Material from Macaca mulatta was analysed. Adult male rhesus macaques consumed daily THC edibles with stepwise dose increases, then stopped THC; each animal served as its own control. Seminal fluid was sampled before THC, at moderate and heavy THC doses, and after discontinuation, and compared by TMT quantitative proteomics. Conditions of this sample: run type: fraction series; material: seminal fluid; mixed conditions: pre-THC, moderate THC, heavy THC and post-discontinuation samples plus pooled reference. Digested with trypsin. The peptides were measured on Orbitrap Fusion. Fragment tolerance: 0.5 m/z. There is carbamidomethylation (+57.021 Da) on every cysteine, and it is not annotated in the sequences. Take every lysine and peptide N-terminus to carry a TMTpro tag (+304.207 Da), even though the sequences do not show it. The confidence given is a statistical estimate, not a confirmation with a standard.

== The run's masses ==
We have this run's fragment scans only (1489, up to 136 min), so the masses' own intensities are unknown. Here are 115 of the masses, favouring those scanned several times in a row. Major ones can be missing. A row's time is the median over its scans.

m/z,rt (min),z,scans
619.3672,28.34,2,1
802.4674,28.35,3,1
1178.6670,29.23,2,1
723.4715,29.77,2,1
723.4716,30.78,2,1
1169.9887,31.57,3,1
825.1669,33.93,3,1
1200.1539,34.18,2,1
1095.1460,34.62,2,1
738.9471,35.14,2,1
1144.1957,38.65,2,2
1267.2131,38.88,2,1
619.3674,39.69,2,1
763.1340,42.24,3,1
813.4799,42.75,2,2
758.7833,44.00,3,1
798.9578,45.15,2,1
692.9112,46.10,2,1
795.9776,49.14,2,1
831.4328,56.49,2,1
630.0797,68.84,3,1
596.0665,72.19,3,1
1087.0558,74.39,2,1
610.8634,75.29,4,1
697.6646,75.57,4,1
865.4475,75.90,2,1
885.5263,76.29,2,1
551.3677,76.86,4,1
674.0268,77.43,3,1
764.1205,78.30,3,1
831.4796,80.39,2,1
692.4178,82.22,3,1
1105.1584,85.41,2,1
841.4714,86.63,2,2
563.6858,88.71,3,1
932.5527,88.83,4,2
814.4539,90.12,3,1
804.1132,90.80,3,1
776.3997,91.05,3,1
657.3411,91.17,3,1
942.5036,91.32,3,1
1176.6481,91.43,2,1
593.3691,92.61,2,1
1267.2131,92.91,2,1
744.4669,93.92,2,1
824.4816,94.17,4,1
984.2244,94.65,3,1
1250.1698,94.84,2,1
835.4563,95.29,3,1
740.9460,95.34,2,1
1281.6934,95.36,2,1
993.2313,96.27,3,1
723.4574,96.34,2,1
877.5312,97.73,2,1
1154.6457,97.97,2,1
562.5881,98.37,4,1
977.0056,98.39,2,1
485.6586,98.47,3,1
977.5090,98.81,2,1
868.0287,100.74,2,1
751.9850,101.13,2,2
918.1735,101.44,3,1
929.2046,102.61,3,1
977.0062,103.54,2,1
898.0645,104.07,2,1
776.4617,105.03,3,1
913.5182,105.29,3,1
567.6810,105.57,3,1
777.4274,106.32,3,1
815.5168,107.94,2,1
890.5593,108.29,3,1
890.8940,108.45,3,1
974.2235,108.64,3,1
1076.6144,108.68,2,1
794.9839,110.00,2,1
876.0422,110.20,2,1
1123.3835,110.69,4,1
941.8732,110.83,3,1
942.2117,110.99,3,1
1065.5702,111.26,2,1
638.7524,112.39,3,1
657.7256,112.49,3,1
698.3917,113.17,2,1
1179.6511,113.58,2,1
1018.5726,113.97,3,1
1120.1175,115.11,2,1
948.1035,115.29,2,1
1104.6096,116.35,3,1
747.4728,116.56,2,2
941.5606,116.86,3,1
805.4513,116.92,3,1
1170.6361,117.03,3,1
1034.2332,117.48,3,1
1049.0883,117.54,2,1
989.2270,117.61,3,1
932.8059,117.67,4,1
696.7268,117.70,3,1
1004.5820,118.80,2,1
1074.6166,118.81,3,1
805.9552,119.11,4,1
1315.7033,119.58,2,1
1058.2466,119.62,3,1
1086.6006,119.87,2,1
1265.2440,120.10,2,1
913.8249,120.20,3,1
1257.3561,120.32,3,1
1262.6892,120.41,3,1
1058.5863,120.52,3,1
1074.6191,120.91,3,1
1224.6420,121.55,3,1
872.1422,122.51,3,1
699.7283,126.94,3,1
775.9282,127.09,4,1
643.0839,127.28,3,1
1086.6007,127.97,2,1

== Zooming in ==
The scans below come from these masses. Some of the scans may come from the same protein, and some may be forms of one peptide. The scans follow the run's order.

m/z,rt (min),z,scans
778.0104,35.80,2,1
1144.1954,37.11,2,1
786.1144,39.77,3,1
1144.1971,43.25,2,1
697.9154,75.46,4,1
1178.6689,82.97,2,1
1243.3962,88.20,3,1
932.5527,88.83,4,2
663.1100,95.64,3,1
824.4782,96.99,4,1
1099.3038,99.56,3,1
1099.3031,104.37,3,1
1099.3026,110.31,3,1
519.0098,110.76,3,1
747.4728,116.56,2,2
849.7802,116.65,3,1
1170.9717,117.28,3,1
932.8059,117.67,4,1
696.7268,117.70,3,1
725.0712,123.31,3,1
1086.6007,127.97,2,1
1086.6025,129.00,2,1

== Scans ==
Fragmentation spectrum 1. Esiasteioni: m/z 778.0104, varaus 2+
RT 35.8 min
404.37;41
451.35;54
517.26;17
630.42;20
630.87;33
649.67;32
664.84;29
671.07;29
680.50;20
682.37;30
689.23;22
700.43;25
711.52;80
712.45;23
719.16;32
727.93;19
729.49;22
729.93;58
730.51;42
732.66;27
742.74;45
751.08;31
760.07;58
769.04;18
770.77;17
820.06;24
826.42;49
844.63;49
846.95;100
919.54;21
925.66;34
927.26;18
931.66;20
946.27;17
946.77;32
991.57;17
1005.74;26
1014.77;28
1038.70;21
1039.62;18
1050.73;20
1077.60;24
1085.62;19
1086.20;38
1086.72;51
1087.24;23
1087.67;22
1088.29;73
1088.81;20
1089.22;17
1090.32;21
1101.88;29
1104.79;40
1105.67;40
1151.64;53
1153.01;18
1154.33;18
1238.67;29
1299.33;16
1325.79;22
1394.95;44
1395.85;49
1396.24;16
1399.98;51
Annotation: y1 (451.35) | y3 (711.52) | y4 (826.42) | y5 (925.66) | y6 (1038.70) | y7 (1151.64) | b1 (404.37) | b3 (630.42) | b4 (729.49) | b5 (844.63) | b6 (991.57) | b7 (1104.79) | b7-H2O (1086.72) | precursor-H2O^2+ (769.04) | y3 13C (712.45)
Top candidate: VLLVDFLK
Conf.: 0.99
Runners-up: none in contention
Protein: Protein-glutamine gamma-glutamyltransferase 4 (TGM4, A0A5F8AHV0)

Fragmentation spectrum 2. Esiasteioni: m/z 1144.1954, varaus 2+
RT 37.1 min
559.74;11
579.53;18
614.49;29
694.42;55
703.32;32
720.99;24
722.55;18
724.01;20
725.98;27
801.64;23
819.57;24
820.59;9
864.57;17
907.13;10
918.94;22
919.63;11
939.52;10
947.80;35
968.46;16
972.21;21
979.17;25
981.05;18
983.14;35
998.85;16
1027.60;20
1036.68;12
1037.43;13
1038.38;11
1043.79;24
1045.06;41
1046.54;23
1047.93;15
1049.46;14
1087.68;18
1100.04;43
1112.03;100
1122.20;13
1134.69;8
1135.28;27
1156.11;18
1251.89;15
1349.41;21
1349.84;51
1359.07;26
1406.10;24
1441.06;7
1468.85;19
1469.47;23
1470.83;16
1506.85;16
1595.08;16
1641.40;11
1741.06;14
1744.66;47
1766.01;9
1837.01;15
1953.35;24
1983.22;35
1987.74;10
Annotation: y4 (722.55) | y5 (819.57) | y6 (1251.89) | y8 (1406.10) | y8^2+ (703.32) | y9 (1506.85) | y11 (1741.06) | b3 (694.42) | b6 (939.52) | b7 (1036.68) | b8 (1468.85) | b11 (1766.01) | b12 (1837.01) | y5-H2O (801.64) | b5-H2O (864.57) | a8 (1441.06) | precursor-H2O^2+ (1135.28) | y5 13C (820.59)
Top candidate: LEFSTGPKPSIAK
Conf.: 0.99
Runners-up: none in contention
Protein: Protein-glutamine gamma-glutamyltransferase 4 (TGM4, A0A5F8AHV0)

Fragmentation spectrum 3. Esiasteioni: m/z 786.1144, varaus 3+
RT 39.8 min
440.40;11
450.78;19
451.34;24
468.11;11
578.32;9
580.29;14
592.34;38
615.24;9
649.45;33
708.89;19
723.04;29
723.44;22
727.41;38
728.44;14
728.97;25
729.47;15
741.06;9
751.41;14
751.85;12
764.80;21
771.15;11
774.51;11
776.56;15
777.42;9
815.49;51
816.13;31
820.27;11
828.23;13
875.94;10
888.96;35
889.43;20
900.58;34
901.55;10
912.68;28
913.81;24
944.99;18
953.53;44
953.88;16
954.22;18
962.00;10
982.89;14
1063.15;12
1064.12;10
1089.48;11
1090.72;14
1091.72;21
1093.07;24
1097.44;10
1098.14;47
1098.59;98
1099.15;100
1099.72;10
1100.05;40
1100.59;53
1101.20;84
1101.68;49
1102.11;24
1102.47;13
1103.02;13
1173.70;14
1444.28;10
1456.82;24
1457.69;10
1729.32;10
Annotation: y1 (451.34) | y2 (580.29) | y3 (727.41) | y7 (1173.70) | y9 (1456.82) | y9^2+ (728.97) | b2 (900.58) | b2^2+ (450.78) | b4^2+ (592.34) | b5^2+ (649.45) | b6^2+ (723.04) | b7^2+ (751.41) | b8^2+ (815.49) | b9^2+ (888.96) | b10^2+ (953.53) | y7-H2O^2+ (578.32) | y3 13C (728.44) | b2 13C (901.55) | y9 13C (1457.69)
Top candidate: YKPWNFGQFEK
Conf.: 0.99
Runners-up: none in contention
Protein: Protein-glutamine gamma-glutamyltransferase 4 (TGM4, A0A5F8AHV0)

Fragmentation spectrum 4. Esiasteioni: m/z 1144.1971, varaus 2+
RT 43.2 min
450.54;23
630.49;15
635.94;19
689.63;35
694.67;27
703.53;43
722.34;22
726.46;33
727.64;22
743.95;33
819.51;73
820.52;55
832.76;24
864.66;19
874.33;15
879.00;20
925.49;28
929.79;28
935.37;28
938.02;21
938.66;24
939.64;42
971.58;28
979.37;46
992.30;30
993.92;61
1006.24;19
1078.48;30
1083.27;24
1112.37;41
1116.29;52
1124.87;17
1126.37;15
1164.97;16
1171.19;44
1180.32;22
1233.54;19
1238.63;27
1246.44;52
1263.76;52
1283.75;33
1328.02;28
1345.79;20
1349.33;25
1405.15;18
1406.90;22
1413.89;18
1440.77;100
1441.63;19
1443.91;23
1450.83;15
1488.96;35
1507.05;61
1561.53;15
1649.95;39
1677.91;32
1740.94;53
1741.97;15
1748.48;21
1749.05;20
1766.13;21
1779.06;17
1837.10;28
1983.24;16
The same precursor as scan 2, but 6 min later. Recurring here: that scan's b6, b11, b12, y4, y5, y8^2+, y9 and y11.
Annotation: y4 (722.34) | y5 (819.51) | y8^2+ (703.53) | y9 (1507.05) | y11 (1740.94) | b6 (939.64) | b11 (1766.13) | b12 (1837.10) | b5-H2O (864.66) | b8-H2O (1450.83) | b11-NH3 (1749.05) | b3 or y8-H2O^2+ (694.67) | y11 13C (1741.97)
Top candidate: LEFSTGPKPSIAK
Conf.: 0.99
Runners-up: none in contention
Protein: Protein-glutamine gamma-glutamyltransferase 4 (TGM4, A0A5F8AHV0)

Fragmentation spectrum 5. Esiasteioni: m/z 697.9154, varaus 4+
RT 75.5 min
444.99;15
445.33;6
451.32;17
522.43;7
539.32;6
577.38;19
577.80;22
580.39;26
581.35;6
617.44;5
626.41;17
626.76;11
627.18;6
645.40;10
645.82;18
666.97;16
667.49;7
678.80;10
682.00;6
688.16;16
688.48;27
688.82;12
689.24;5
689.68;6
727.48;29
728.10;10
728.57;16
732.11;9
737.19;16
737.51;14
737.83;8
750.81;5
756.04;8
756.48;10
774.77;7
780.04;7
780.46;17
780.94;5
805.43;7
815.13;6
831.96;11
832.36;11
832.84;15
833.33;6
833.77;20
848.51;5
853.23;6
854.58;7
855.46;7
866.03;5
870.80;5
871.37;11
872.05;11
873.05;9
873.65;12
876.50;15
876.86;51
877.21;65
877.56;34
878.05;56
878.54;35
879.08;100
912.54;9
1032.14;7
Compared with scan 3, this peptide measures about 432.31 Da heavier. Shared peaks include that scan's y1, y2 and y3. Shifted by that mass, divided by the ion's charge: that scan's b2^2+ to 666.97 (b3^2+ here).
Annotation: y1 (451.32) | y2 (580.39) | y3 (727.48) | y4 (855.46) | y5 (912.54) | b1 (737.51) | b3^2+ (666.97) | y2 13C (581.35)
Top candidate: KYKPWNFGQFEK
Conf.: 0.99
Runners-up: none in contention
Protein: Protein-glutamine gamma-glutamyltransferase 4 (TGM4, A0A5F8AHV0)

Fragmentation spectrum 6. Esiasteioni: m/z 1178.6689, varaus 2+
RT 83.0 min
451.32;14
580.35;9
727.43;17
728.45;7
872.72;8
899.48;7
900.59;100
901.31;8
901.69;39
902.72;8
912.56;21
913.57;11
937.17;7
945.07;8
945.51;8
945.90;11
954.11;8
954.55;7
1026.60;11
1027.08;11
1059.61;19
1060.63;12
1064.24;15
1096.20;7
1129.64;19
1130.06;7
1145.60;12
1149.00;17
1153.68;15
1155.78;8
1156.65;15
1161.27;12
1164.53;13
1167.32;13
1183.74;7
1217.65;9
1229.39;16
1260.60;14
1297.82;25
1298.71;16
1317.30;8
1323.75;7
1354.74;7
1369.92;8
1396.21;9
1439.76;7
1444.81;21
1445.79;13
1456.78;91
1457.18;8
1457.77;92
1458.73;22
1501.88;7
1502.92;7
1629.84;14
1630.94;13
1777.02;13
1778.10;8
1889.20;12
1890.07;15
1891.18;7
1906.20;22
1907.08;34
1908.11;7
Same neutral mass as scan 3, at another charge, but 43 min later. Shared peaks include scan 3's b2, y1, y2, y3 and y9.
Annotation: y1 (451.32) | y2 (580.35) | y3 (727.43) | y5 (912.56) | y6 (1059.61) | y9 (1456.78) | y10 (1889.20) | b2 (900.59) | b4 (1183.74) | b5 (1297.82) | b6 (1444.81) | b7 (1501.88) | b8 (1629.84) | b9 (1777.02) | y7-NH3 (1156.65) | y9-NH3 (1439.76) | a2 (872.72) | a4 (1155.78) | y3 13C (728.45) | y5 13C (913.57) | y6 13C (1060.63) | b5 13C (1298.71) | b6 13C (1445.79) | b7 13C (1502.92) | b8 13C (1630.94) | b9 13C (1778.10) | y10 13C (1890.07)
Top candidate: YKPWNFGQFEK
Conf.: 0.99
Runners-up: none in contention
Protein: Protein-glutamine gamma-glutamyltransferase 4 (TGM4, A0A5F8AHV0)

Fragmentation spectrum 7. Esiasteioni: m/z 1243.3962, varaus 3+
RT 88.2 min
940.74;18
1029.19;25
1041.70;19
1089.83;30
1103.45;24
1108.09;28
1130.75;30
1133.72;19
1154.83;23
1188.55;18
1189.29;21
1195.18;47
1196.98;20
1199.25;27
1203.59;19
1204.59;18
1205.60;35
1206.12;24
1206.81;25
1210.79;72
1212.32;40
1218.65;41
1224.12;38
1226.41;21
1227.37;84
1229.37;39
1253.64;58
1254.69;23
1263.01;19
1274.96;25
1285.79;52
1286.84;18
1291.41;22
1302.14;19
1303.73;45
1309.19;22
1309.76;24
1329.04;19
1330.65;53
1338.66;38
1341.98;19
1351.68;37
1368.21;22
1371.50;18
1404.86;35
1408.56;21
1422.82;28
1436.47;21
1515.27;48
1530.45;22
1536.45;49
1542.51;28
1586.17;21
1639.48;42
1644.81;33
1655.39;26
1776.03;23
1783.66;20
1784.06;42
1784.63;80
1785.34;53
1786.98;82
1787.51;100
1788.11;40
Annotation: y3 (940.74) | y4 (1041.70) | y16^2+ (1196.98) | y17^2+ (1253.64) | b17^2+ (1206.12) | b18^2+ (1263.01) | b22^2+ (1639.48)
Top candidate: KTAALQ(+0.98)NVNISGSFELQLYTGKK
Conf.: 0.30
Runners-up: KTAALQNVN(+0.98)ISGSFELQLYTGKK, probability 0.15; KTAALQN(+0.98)VNISGSFELQLYTGKK, probability 0.15; KTAALQNVNISGSFELQ(+0.98)LYTGKK, probability 0.05; something else, probability 0.35
Same sequence; the site is what is uncertain.
Protein: Protein-glutamine gamma-glutamyltransferase 4 (TGM4, A0A5F8AHV0), if the peptide is right

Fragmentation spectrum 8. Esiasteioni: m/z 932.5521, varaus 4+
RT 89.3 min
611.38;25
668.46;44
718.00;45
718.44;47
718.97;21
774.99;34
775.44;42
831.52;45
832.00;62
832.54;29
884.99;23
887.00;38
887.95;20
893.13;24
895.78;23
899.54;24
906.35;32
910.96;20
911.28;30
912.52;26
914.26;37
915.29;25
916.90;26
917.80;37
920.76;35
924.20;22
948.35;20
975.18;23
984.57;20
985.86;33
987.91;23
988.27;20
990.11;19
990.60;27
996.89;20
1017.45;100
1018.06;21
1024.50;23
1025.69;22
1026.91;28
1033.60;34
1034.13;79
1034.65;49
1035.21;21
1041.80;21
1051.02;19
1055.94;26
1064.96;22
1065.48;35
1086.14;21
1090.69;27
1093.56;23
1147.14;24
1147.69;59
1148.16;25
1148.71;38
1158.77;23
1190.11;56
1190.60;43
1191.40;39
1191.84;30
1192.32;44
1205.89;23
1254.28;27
Annotation: y4 (1041.80) | y12^2+ (990.11) | y13^2+ (1033.60) | y15^2+ (1147.14) | b6^2+ (611.38) | b7^2+ (668.46) | b8^2+ (718.00) | b9^2+ (774.99) | b10^2+ (831.52) | b17^2+ (1205.89)
Top candidate: KTAALQNVNISGSFELQLYTGKK
Conf.: 0.90
Runners-up: none in contention
Protein: Protein-glutamine gamma-glutamyltransferase 4 (TGM4, A0A5F8AHV0)

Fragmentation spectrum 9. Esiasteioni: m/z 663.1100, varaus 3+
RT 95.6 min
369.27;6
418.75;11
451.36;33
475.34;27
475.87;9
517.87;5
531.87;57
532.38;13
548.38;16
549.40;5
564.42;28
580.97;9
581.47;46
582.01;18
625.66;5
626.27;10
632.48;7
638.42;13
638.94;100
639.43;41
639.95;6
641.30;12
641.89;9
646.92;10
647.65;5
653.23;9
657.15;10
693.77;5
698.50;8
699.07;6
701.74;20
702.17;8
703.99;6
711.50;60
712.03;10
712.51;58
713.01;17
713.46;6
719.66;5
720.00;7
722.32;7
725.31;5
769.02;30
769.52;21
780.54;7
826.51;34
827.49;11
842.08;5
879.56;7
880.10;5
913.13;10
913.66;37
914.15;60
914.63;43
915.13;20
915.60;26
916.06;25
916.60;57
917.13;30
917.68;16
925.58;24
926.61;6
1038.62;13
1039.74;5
Compared with scan 1, this peptide measures about 432.30 Da heavier. Recurring here: scan 1's y1, y3, y4, y5 and y6.
Annotation: y1 (451.36) | y2 (564.42) | y3 (711.50) | y4 (826.51) | y5 (925.58) | y6 (1038.62) | y8^2+ (626.27) | b1^2+ (369.27) | b2^2+ (418.75) | b3^2+ (475.34) | b4^2+ (531.87) | b5^2+ (581.47) | b6^2+ (638.94) | b8^2+ (769.02) | precursor-H2O^3+ (657.15) | y4 13C (827.49) | y5 13C (926.61) | y6 13C (1039.74)
Top candidate: KVLLVDFLK
Conf.: 0.99
Runners-up: none in contention
Protein: Protein-glutamine gamma-glutamyltransferase 4 (TGM4, A0A5F8AHV0)

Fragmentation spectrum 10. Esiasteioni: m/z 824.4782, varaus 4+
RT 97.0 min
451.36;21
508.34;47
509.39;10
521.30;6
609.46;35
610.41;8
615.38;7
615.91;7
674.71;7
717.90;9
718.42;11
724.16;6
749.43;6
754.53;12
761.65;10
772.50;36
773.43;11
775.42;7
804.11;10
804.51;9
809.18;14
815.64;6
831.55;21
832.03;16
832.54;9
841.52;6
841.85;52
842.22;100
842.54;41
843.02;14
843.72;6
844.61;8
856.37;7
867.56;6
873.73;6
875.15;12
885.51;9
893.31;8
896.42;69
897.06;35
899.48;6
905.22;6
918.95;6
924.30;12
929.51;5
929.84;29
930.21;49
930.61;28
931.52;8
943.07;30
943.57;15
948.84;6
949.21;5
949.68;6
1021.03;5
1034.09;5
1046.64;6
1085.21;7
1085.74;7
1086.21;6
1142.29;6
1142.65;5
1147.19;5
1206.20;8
Against scan 8, this peptide measures about 432.30 Da lighter. Recurring here: that scan's b8^2+ and b10^2+. Moved by the same mass: that scan's y4 to 609.46 (y3 here).
Annotation: y1 (451.36) | y2 (508.34) | y3 (609.46) | y4 (772.50) | y5 (885.51) | b8^2+ (718.42) | b10^2+ (831.55) | b11^2+ (875.15) | b15^2+ (1085.21) | y4-H2O (754.53) | y5-H2O (867.56) | y2 13C (509.39) | y3 13C (610.41) | y4 13C (773.43)
Top candidate: KTAALQNVNISGSFELQLYTGK
Conf.: 0.99
Runners-up: none in contention
Protein: Protein-glutamine gamma-glutamyltransferase 4 (TGM4, A0A5F8AHV0)

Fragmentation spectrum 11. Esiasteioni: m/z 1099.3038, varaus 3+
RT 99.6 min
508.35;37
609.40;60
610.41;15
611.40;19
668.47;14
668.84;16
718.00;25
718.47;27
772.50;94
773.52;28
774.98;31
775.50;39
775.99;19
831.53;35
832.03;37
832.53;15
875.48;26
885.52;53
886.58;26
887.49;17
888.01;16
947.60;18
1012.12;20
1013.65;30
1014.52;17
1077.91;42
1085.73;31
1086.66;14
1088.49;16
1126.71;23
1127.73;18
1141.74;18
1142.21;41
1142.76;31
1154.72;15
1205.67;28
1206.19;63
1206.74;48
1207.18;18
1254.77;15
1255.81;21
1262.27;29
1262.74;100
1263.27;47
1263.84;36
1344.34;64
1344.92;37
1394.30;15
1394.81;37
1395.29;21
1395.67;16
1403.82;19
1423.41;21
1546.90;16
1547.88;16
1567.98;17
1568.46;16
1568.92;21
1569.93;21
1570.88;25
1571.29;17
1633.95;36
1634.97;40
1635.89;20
Annotation: y2 (508.35) | y3 (609.40) | y4 (772.50) | y5 (885.52) | y6 (1013.65) | y7 (1126.71) | y8 (1255.81) | y11 (1546.90) | y12 (1633.95) | b6^2+ (611.40) | b7^2+ (668.84) | b8^2+ (718.47) | b9^2+ (775.50) | b10^2+ (832.03) | b11^2+ (875.48) | b13^2+ (947.60) | b15^2+ (1085.73) | b16^2+ (1142.21) | b17^2+ (1206.19) | b18^2+ (1262.74) | b19^2+ (1344.34) | b20^2+ (1394.81) | b21^2+ (1423.41) | b14-H2O^2+ (1012.12) | y3 13C (610.41) | y4 13C (773.52) | y5 13C (886.58) | y6 13C (1014.52) | y7 13C (1127.73) | y11 13C (1547.88)
Top candidate: KTAALQN(+0.98)VNISGSFELQLYTGK
Conf.: 0.45
Runners-up: KTAALQNVN(+0.98)ISGSFELQLYTGK, probability 0.35; KTAALQ(+0.98)NVNISGSFELQLYTGK, probability 0.10
Same sequence; the site is what is uncertain.
Protein: Protein-glutamine gamma-glutamyltransferase 4 (TGM4, A0A5F8AHV0)

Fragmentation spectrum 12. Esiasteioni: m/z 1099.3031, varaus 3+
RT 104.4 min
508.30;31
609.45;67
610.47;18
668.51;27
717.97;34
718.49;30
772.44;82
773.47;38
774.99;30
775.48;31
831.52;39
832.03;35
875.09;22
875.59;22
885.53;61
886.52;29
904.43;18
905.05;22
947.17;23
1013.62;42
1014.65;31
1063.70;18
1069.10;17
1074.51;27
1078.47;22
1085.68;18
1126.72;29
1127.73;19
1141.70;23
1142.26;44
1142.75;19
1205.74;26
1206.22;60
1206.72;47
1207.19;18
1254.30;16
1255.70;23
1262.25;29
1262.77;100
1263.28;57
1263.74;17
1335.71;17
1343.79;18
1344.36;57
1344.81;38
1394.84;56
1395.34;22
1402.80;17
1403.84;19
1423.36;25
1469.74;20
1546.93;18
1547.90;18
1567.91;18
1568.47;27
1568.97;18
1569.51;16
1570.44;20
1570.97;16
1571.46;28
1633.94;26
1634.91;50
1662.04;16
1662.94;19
Annotation: y2 (508.30) | y3 (609.45) | y4 (772.44) | y5 (885.53) | y6 (1013.62) | y7 (1126.72) | y8 (1255.70) | y9 (1402.80) | y11 (1546.93) | y12 (1633.94) | b7^2+ (668.51) | b8^2+ (717.97) | b9^2+ (775.48) | b10 (1662.94) | b10^2+ (832.03) | b11^2+ (875.59) | b12^2+ (904.43) | b15^2+ (1085.68) | b16^2+ (1142.26) | b17^2+ (1206.22) | b18^2+ (1262.77) | b19^2+ (1344.36) | b20^2+ (1394.84) | b21^2+ (1423.36) | y3 13C (610.47) | y4 13C (773.47) | y5 13C (886.52) | y6 13C (1014.65) | y7 13C (1127.73) | y11 13C (1547.90)
Top candidate: KTAALQNVN(+0.98)ISGSFELQLYTGK
Conf.: 0.45
Runners-up: KTAALQN(+0.98)VNISGSFELQLYTGK, probability 0.15; KTAALQ(+0.98)NVNISGSFELQLYTGK, probability 0.10; something else, probability 0.30
Same sequence; the site is what is uncertain.
Protein: Protein-glutamine gamma-glutamyltransferase 4 (TGM4, A0A5F8AHV0), if the peptide is right

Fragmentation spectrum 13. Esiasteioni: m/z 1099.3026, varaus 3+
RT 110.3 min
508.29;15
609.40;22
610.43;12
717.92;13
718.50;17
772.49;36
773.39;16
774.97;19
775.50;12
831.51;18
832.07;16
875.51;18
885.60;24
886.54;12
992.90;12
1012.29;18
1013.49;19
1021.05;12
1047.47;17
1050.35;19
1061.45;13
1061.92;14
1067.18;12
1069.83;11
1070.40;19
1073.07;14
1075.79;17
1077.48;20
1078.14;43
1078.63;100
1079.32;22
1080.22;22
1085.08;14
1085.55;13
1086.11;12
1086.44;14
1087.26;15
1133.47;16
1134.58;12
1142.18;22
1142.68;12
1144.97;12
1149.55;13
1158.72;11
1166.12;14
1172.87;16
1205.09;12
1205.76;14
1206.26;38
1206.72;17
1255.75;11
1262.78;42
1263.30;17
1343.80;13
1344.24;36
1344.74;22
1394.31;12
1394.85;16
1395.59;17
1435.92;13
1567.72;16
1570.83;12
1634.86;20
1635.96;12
Annotation: y2 (508.29) | y3 (609.40) | y4 (772.49) | y5 (885.60) | y6 (1013.49) | y8 (1255.75) | y18^2+ (1158.72) | b8 (1435.92) | b8^2+ (718.50) | b9^2+ (775.50) | b10^2+ (832.07) | b11^2+ (875.51) | b14^2+ (1021.05) | b15^2+ (1085.55) | b16^2+ (1142.18) | b17^2+ (1206.26) | b18^2+ (1262.78) | b19^2+ (1344.24) | b20^2+ (1394.85) | b5-H2O (1075.79) | b14-H2O^2+ (1012.29) | y4 13C (773.39) | y5 13C (886.54)
Top candidate: KTAALQN(+0.98)VNISGSFELQLYTGK
Conf.: 0.40
Runners-up: KTAALQ(+0.98)NVNISGSFELQLYTGK, probability 0.25; KTAALQNVN(+0.98)ISGSFELQLYTGK, probability 0.20
Same sequence; the site is what is uncertain.
Protein: Protein-glutamine gamma-glutamyltransferase 4 (TGM4, A0A5F8AHV0)

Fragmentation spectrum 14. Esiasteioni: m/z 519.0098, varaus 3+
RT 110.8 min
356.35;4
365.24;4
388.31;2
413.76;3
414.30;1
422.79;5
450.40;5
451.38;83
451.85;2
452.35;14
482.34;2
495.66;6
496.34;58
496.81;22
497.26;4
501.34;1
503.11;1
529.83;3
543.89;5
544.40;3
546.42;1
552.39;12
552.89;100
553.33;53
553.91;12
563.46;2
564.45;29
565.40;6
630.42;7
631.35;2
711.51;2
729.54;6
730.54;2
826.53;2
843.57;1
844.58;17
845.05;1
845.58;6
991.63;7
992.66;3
The same neutral mass as scan 1, in a different charge state, but 75 min later. The peaks in common include that scan's b3, b4, b5, b6, y1 and y3.
Annotation: y1 (451.38) | y2 (564.45) | y3 (711.51) | b3 (630.42) | b4 (729.54) | b4^2+ (365.24) | b5 (844.58) | b5^2+ (422.79) | b6 (991.63) | b6^2+ (496.34) | b7^2+ (552.89) | b7-H2O^2+ (543.89) | y2 13C (565.40) | b3 13C (631.35) | b4 13C (730.54) | b6 13C (992.66)
Top candidate: VLLVDFLK
Conf.: 0.99
Runners-up: none in contention
Protein: Protein-glutamine gamma-glutamyltransferase 4 (TGM4, A0A5F8AHV0)

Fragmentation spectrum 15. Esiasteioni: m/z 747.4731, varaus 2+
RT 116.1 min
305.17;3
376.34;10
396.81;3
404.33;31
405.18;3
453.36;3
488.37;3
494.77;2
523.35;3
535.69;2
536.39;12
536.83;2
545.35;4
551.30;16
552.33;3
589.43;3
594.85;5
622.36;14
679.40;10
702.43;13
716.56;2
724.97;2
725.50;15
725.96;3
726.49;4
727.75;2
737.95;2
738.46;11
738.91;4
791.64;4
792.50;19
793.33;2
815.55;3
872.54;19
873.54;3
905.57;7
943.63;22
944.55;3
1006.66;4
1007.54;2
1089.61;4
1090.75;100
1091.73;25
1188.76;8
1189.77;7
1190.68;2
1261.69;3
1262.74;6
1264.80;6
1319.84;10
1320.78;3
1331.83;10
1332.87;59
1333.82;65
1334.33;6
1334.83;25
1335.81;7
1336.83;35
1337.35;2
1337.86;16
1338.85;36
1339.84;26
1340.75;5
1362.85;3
Annotation: y4 (488.37) | y5 (589.43) | y6 (702.43) | y7 (815.55) | y8 (872.54) | y9 (943.63) | y10 (1090.75) | b1 (404.33) | b2 (551.30) | b3 (622.36) | b4 (679.40) | b5 (792.50) | b6 (905.57) | b7 (1006.66) | b10 (1319.84) | b8-H2O (1089.61) | b9-H2O (1188.76) | a1 (376.34) | a2 (523.35) | precursor-H2O^2+ (738.46) | b1 13C (405.18) | b2 13C (552.33) | b5 13C (793.33) | y8 13C (873.54) | y9 13C (944.55) | b7 13C (1007.54) | y10 13C (1091.73) | b9-H2O 13C (1189.77) | b10 13C (1320.78)
Top candidate: VFAGILTTVLR
Conf.: 0.99
Runners-up: none in contention
Protein: Protein-glutamine gamma-glutamyltransferase 4 (TGM4, A0A5F8AHV0)

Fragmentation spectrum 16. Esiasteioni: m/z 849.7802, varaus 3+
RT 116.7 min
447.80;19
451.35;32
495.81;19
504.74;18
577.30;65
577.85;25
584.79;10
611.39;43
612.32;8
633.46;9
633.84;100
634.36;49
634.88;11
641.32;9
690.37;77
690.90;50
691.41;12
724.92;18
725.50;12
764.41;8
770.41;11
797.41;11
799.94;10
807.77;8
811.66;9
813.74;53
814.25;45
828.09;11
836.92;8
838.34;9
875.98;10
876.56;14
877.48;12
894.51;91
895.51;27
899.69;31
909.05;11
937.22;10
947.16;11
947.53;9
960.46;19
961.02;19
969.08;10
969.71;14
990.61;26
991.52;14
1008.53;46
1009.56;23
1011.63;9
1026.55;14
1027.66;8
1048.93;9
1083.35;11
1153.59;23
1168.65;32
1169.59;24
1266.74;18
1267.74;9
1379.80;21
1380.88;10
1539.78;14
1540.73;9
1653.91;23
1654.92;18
Annotation: y1 (451.35) | y2 (611.39) | y3 (797.41) | y4 (894.51) | y4^2+ (447.80) | y5 (1008.53) | y5^2+ (504.74) | y6 (1168.65) | y6^2+ (584.79) | y7^2+ (641.32) | b4 (764.41) | b6 (990.61) | b7 (1153.59) | b7^2+ (577.30) | b8 (1266.74) | b8^2+ (633.84) | b9 (1379.80) | b9^2+ (690.37) | b10 (1539.78) | b10^2+ (770.41) | b11 (1653.91) | b12^2+ (875.98) | b13^2+ (969.08) | b14^2+ (1048.93) | y2 13C (612.32) | y4 13C (895.51) | y5 13C (1009.56) | y6 13C (1169.59) | b8 13C (1267.74) | b9 13C (1380.88) | b10 13C (1540.73) | b11 13C (1654.92)
Top candidate: SEENILYLLCNPWCK
Conf.: 0.99
Runners-up: none in contention
Protein: Protein-glutamine gamma-glutamyltransferase 4 (TGM4, A0A5F8AHV0)

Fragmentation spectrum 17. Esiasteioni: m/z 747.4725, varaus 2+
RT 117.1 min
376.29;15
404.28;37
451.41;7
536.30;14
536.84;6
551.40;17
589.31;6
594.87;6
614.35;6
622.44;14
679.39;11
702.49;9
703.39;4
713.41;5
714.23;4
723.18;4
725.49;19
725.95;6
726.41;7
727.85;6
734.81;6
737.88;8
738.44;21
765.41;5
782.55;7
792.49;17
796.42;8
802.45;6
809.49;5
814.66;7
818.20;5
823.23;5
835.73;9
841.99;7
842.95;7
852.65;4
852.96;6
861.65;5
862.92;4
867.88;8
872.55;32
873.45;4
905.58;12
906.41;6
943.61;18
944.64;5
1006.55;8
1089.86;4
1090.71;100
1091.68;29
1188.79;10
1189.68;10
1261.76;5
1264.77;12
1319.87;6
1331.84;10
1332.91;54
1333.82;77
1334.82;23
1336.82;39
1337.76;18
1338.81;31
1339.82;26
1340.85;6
The same precursor as scan 15. The peaks in common include that scan's b6, b7, b10, y5, y6, y8, y9 and y10.
Annotation: y5 (589.31) | y6 (702.49) | y8 (872.55) | y9 (943.61) | y10 (1090.71) | b1 (404.28) | b2 (551.40) | b3 (622.44) | b4 (679.39) | b5 (792.49) | b6 (905.58) | b7 (1006.55) | b10 (1319.87) | b9-H2O (1188.79) | a1 (376.29) | precursor-H2O^2+ (738.44) | y6 13C (703.39) | y8 13C (873.45) | b6 13C (906.41) | y9 13C (944.64) | y10 13C (1091.68)
Top candidate: VFAGILTTVLR
Conf.: 0.99
Runners-up: none in contention
Protein: Protein-glutamine gamma-glutamyltransferase 4 (TGM4, A0A5F8AHV0)

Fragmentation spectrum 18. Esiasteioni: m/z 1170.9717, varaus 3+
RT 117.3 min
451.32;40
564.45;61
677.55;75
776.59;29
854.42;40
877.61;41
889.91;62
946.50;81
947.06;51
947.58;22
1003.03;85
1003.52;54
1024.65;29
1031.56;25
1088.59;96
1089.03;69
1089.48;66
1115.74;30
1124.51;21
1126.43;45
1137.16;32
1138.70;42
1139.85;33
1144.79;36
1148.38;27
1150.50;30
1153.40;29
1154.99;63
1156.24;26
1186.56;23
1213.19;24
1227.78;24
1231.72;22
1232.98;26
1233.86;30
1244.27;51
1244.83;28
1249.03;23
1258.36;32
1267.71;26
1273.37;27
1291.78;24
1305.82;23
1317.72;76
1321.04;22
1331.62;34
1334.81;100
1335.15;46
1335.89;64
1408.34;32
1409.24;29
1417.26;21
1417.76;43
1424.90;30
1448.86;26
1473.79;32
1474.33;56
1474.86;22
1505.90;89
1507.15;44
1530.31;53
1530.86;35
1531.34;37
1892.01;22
Annotation: y1 (451.32) | y2 (564.45) | y3 (677.55) | y4 (776.59) | y5 (877.61) | y6 (1024.65) | y7 (1138.70) | y9 (1334.81) | y10 (1448.86) | y11 (1505.90) | y18^2+ (1124.51) | y23^2+ (1408.34) | b12^2+ (854.42) | b13^2+ (889.91) | b14 (1892.01) | b14^2+ (946.50) | b15^2+ (1003.03) | b16^2+ (1031.56) | b17^2+ (1088.59) | b18^2+ (1137.16) | b19^2+ (1186.56) | b23^2+ (1417.26) | b24^2+ (1473.79) | b25^2+ (1530.31) | y7 13C (1139.85)
Top candidate: ENFLHMSVQSDDALLGNPVNFTVILK via the M+1 peak
Conf.: 0.90
Runners-up: none in contention
Protein: Protein-glutamine gamma-glutamyltransferase 4 (TGM4, A0A5F8AHV0)

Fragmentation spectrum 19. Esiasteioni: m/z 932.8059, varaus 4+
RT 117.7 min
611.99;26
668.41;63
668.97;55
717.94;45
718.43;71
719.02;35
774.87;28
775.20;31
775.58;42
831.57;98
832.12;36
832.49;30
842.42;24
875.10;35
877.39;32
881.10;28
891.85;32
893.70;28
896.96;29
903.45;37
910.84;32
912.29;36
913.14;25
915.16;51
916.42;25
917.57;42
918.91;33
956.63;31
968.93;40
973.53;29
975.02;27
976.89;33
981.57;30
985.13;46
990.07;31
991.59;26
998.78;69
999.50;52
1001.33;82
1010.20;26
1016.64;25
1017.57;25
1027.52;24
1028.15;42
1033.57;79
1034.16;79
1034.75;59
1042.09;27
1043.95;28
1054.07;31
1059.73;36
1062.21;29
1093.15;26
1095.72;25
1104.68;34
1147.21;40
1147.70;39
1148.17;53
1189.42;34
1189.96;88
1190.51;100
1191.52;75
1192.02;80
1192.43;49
Annotation: y12^2+ (990.07) | y13^2+ (1033.57) | y15^2+ (1147.21) | b9^2+ (775.20) | b11^2+ (875.10) | b12^2+ (903.45) | b22^3+ (1093.15)
Top candidate: KTAALQNVNISGSFELQLYTGKK via the M+1 peak
Conf.: 0.75
Runners-up: something else, probability 0.25
Protein: Protein-glutamine gamma-glutamyltransferase 4 (TGM4, A0A5F8AHV0), if the peptide is right

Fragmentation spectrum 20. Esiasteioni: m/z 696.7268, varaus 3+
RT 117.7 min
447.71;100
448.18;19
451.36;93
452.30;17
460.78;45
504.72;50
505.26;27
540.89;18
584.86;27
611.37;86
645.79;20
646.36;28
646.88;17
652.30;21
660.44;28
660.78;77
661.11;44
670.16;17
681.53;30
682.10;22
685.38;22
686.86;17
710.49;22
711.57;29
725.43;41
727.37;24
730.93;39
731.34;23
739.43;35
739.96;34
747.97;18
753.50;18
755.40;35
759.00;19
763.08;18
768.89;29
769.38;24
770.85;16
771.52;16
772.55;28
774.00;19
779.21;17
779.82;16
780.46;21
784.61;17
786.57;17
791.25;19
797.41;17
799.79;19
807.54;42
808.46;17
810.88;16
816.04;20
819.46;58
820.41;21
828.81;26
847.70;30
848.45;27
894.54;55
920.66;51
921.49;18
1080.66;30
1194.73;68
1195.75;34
Relative to scan 16, this peptide measures about 459.16 Da lighter. Recurring here: that scan's y1, y2, y3, y4, y5^2+ and y6^2+. Shifted by that mass, divided by the ion's charge: scan 16's b8 to 807.54 (b4 here), b9 to 920.66 (b5 here), b9^2+ to 460.78 (b5^2+ here), b10 to 1080.66 (b6 here), b10^2+ to 540.89 (b6^2+ here).
Annotation: y1 (451.36) | y2 (611.37) | y3 (797.41) | y4 (894.54) | y5^2+ (504.72) | y6^2+ (584.86) | b4 (807.54) | b5 (920.66) | b5^2+ (460.78) | b6 (1080.66) | b6^2+ (540.89) | b7 (1194.73) | b8^2+ (646.36) | b9^2+ (739.43) | b10^2+ (819.46) | y3-NH3 (780.46) | y1 13C (452.30) | b4 13C (808.46) | b5 13C (921.49) | b7 13C (1195.75)
Top candidate: ILYLLCNPWCK
Conf.: 0.99
Runners-up: none in contention
Protein: Protein-glutamine gamma-glutamyltransferase 4 (TGM4, A0A5F8AHV0)

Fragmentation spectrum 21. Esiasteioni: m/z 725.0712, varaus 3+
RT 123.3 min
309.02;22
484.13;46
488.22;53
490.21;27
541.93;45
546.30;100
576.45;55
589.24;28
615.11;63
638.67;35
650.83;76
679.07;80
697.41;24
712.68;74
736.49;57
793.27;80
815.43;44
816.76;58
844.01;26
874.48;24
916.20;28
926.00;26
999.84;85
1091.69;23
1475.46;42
Annotation: y4 (488.22) | y5 (589.24) | y7 (815.43) | y10^2+ (546.30) | b6^2+ (541.93) | b8^2+ (650.83) | b9^2+ (679.07) | b15^2+ (999.84)
Top candidate: FGQCWVFAGILTTVLR via the M+1 peak
Conf.: 0.90
Runners-up: none in contention
Protein: Protein-glutamine gamma-glutamyltransferase 4 (TGM4, A0A5F8AHV0)

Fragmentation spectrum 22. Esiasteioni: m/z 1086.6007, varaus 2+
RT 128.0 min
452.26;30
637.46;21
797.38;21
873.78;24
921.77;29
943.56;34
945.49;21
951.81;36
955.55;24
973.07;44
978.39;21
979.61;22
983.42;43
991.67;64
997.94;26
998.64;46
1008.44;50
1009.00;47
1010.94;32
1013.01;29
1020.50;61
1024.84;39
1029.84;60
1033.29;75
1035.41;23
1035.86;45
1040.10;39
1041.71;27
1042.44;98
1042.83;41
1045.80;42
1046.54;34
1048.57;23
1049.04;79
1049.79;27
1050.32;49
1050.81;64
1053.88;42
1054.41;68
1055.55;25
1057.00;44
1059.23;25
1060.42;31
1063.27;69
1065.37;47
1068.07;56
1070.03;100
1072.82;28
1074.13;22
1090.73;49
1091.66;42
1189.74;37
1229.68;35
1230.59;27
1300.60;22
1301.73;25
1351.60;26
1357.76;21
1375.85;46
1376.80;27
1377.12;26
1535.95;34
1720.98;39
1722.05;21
Compared with scan 15, the neutral mass is about 678.26 Da heavier. The peaks in common include that scan's y9 and y10. Moved by the same mass: that scan's b2 to 1229.68 (b7 here), b3 to 1300.60 (b8 here), b4 to 1357.76 (b9 here).
Annotation: y9 (943.56) | y10 (1090.73) | y11 (1189.74) | y12 (1375.85) | y13 (1535.95) | y15 (1720.98) | b1 (452.26) | b3 (637.46) | b4 (797.38) | b5 (983.42) | b7 (1229.68) | b8 (1300.60) | b9 (1357.76) | y10-H2O (1072.82) | a5 (955.55) | y10 13C (1091.66) | b7 13C (1230.59) | y12 13C (1376.80) | y15 13C (1722.05)
Top candidate: FGQCWVFAGILTTVLR
Conf.: 0.95
Runners-up: none in contention
Protein: Protein-glutamine gamma-glutamyltransferase 4 (TGM4, A0A5F8AHV0)

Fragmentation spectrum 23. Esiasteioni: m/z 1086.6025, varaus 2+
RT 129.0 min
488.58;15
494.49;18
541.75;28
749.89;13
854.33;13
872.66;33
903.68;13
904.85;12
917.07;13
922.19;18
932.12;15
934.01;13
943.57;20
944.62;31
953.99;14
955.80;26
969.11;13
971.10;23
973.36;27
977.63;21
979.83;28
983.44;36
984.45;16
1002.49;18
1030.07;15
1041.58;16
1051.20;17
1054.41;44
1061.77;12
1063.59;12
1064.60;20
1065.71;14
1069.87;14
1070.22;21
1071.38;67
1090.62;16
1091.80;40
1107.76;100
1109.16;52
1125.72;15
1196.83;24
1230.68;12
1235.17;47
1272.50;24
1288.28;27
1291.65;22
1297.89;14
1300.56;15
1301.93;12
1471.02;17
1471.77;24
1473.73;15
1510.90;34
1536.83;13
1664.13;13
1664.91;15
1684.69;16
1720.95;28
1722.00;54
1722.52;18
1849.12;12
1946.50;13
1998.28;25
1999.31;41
The same precursor as scan 22. Recurring here: that scan's b5, b8, y9, y10 and y15.
Annotation: y4 (488.58) | y8 (872.66) | y9 (943.57) | y10 (1090.62) | y14 (1664.13) | y15 (1720.95) | b5 (983.44) | b8 (1300.56) | b10 (1471.02) | b15 (1998.28) | b6-H2O (1064.60) | b5 13C (984.45)
Top candidate: FGQCWVFAGILTTVLR
Conf.: 0.80
Runners-up: something else, probability 0.20
Protein: Protein-glutamine gamma-glutamyltransferase 4 (TGM4, A0A5F8AHV0), if the peptide is right

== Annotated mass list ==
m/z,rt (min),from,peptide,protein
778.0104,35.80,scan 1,VLLVDFLK,TGM4
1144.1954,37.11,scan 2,LEFSTGPKPSIAK,TGM4
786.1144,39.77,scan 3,YKPWNFGQFEK,TGM4
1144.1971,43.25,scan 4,LEFSTGPKPSIAK,TGM4
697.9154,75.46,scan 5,KYKPWNFGQFEK,TGM4
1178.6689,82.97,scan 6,YKPWNFGQFEK,TGM4
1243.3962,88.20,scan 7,KTAALQ(+0.98)NVNISGSFELQLYTGKK (only a guess),"TGM4, if the peptide is right"
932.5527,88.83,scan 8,KTAALQNVNISGSFELQLYTGKK,TGM4
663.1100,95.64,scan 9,KVLLVDFLK,TGM4
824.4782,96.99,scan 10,KTAALQNVNISGSFELQLYTGK,TGM4
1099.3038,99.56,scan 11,KTAALQN(+0.98)VNISGSFELQLYTGK (site uncertain),TGM4
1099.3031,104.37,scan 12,KTAALQNVN(+0.98)ISGSFELQLYTGK (only a guess),"TGM4, if the peptide is right"
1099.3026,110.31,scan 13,KTAALQN(+0.98)VNISGSFELQLYTGK (site uncertain),TGM4
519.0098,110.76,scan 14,VLLVDFLK,TGM4
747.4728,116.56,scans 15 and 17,VFAGILTTVLR,TGM4
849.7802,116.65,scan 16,SEENILYLLCNPWCK,TGM4
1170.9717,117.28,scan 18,ENFLHMSVQSDDALLGNPVNFTVILK via the M+1 peak,TGM4
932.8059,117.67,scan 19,KTAALQNVNISGSFELQLYTGKK via the M+1 peak (uncertain),"TGM4, if the peptide is right"
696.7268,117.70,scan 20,ILYLLCNPWCK,TGM4
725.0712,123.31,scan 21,FGQCWVFAGILTTVLR via the M+1 peak,TGM4
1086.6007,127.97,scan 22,FGQCWVFAGILTTVLR,TGM4
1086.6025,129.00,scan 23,FGQCWVFAGILTTVLR (uncertain),"TGM4, if the peptide is right"

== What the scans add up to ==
- Scans 1, 2, 3, 4, 5, 6, 8, 9, 10, 11, 13, 14, 15, 16, 17, 18, 20, 21 and 22: 12 peptides of Protein-glutamine gamma-glutamyltransferase 4 (TGM4, A0A5F8AHV0). These scans cover residues 9-17, 60-72, 129-143, 175-186, 265-280, 470-495 and 497-519 of its 684 residues. Scans 7, 12, 19 and 23 may belong here too.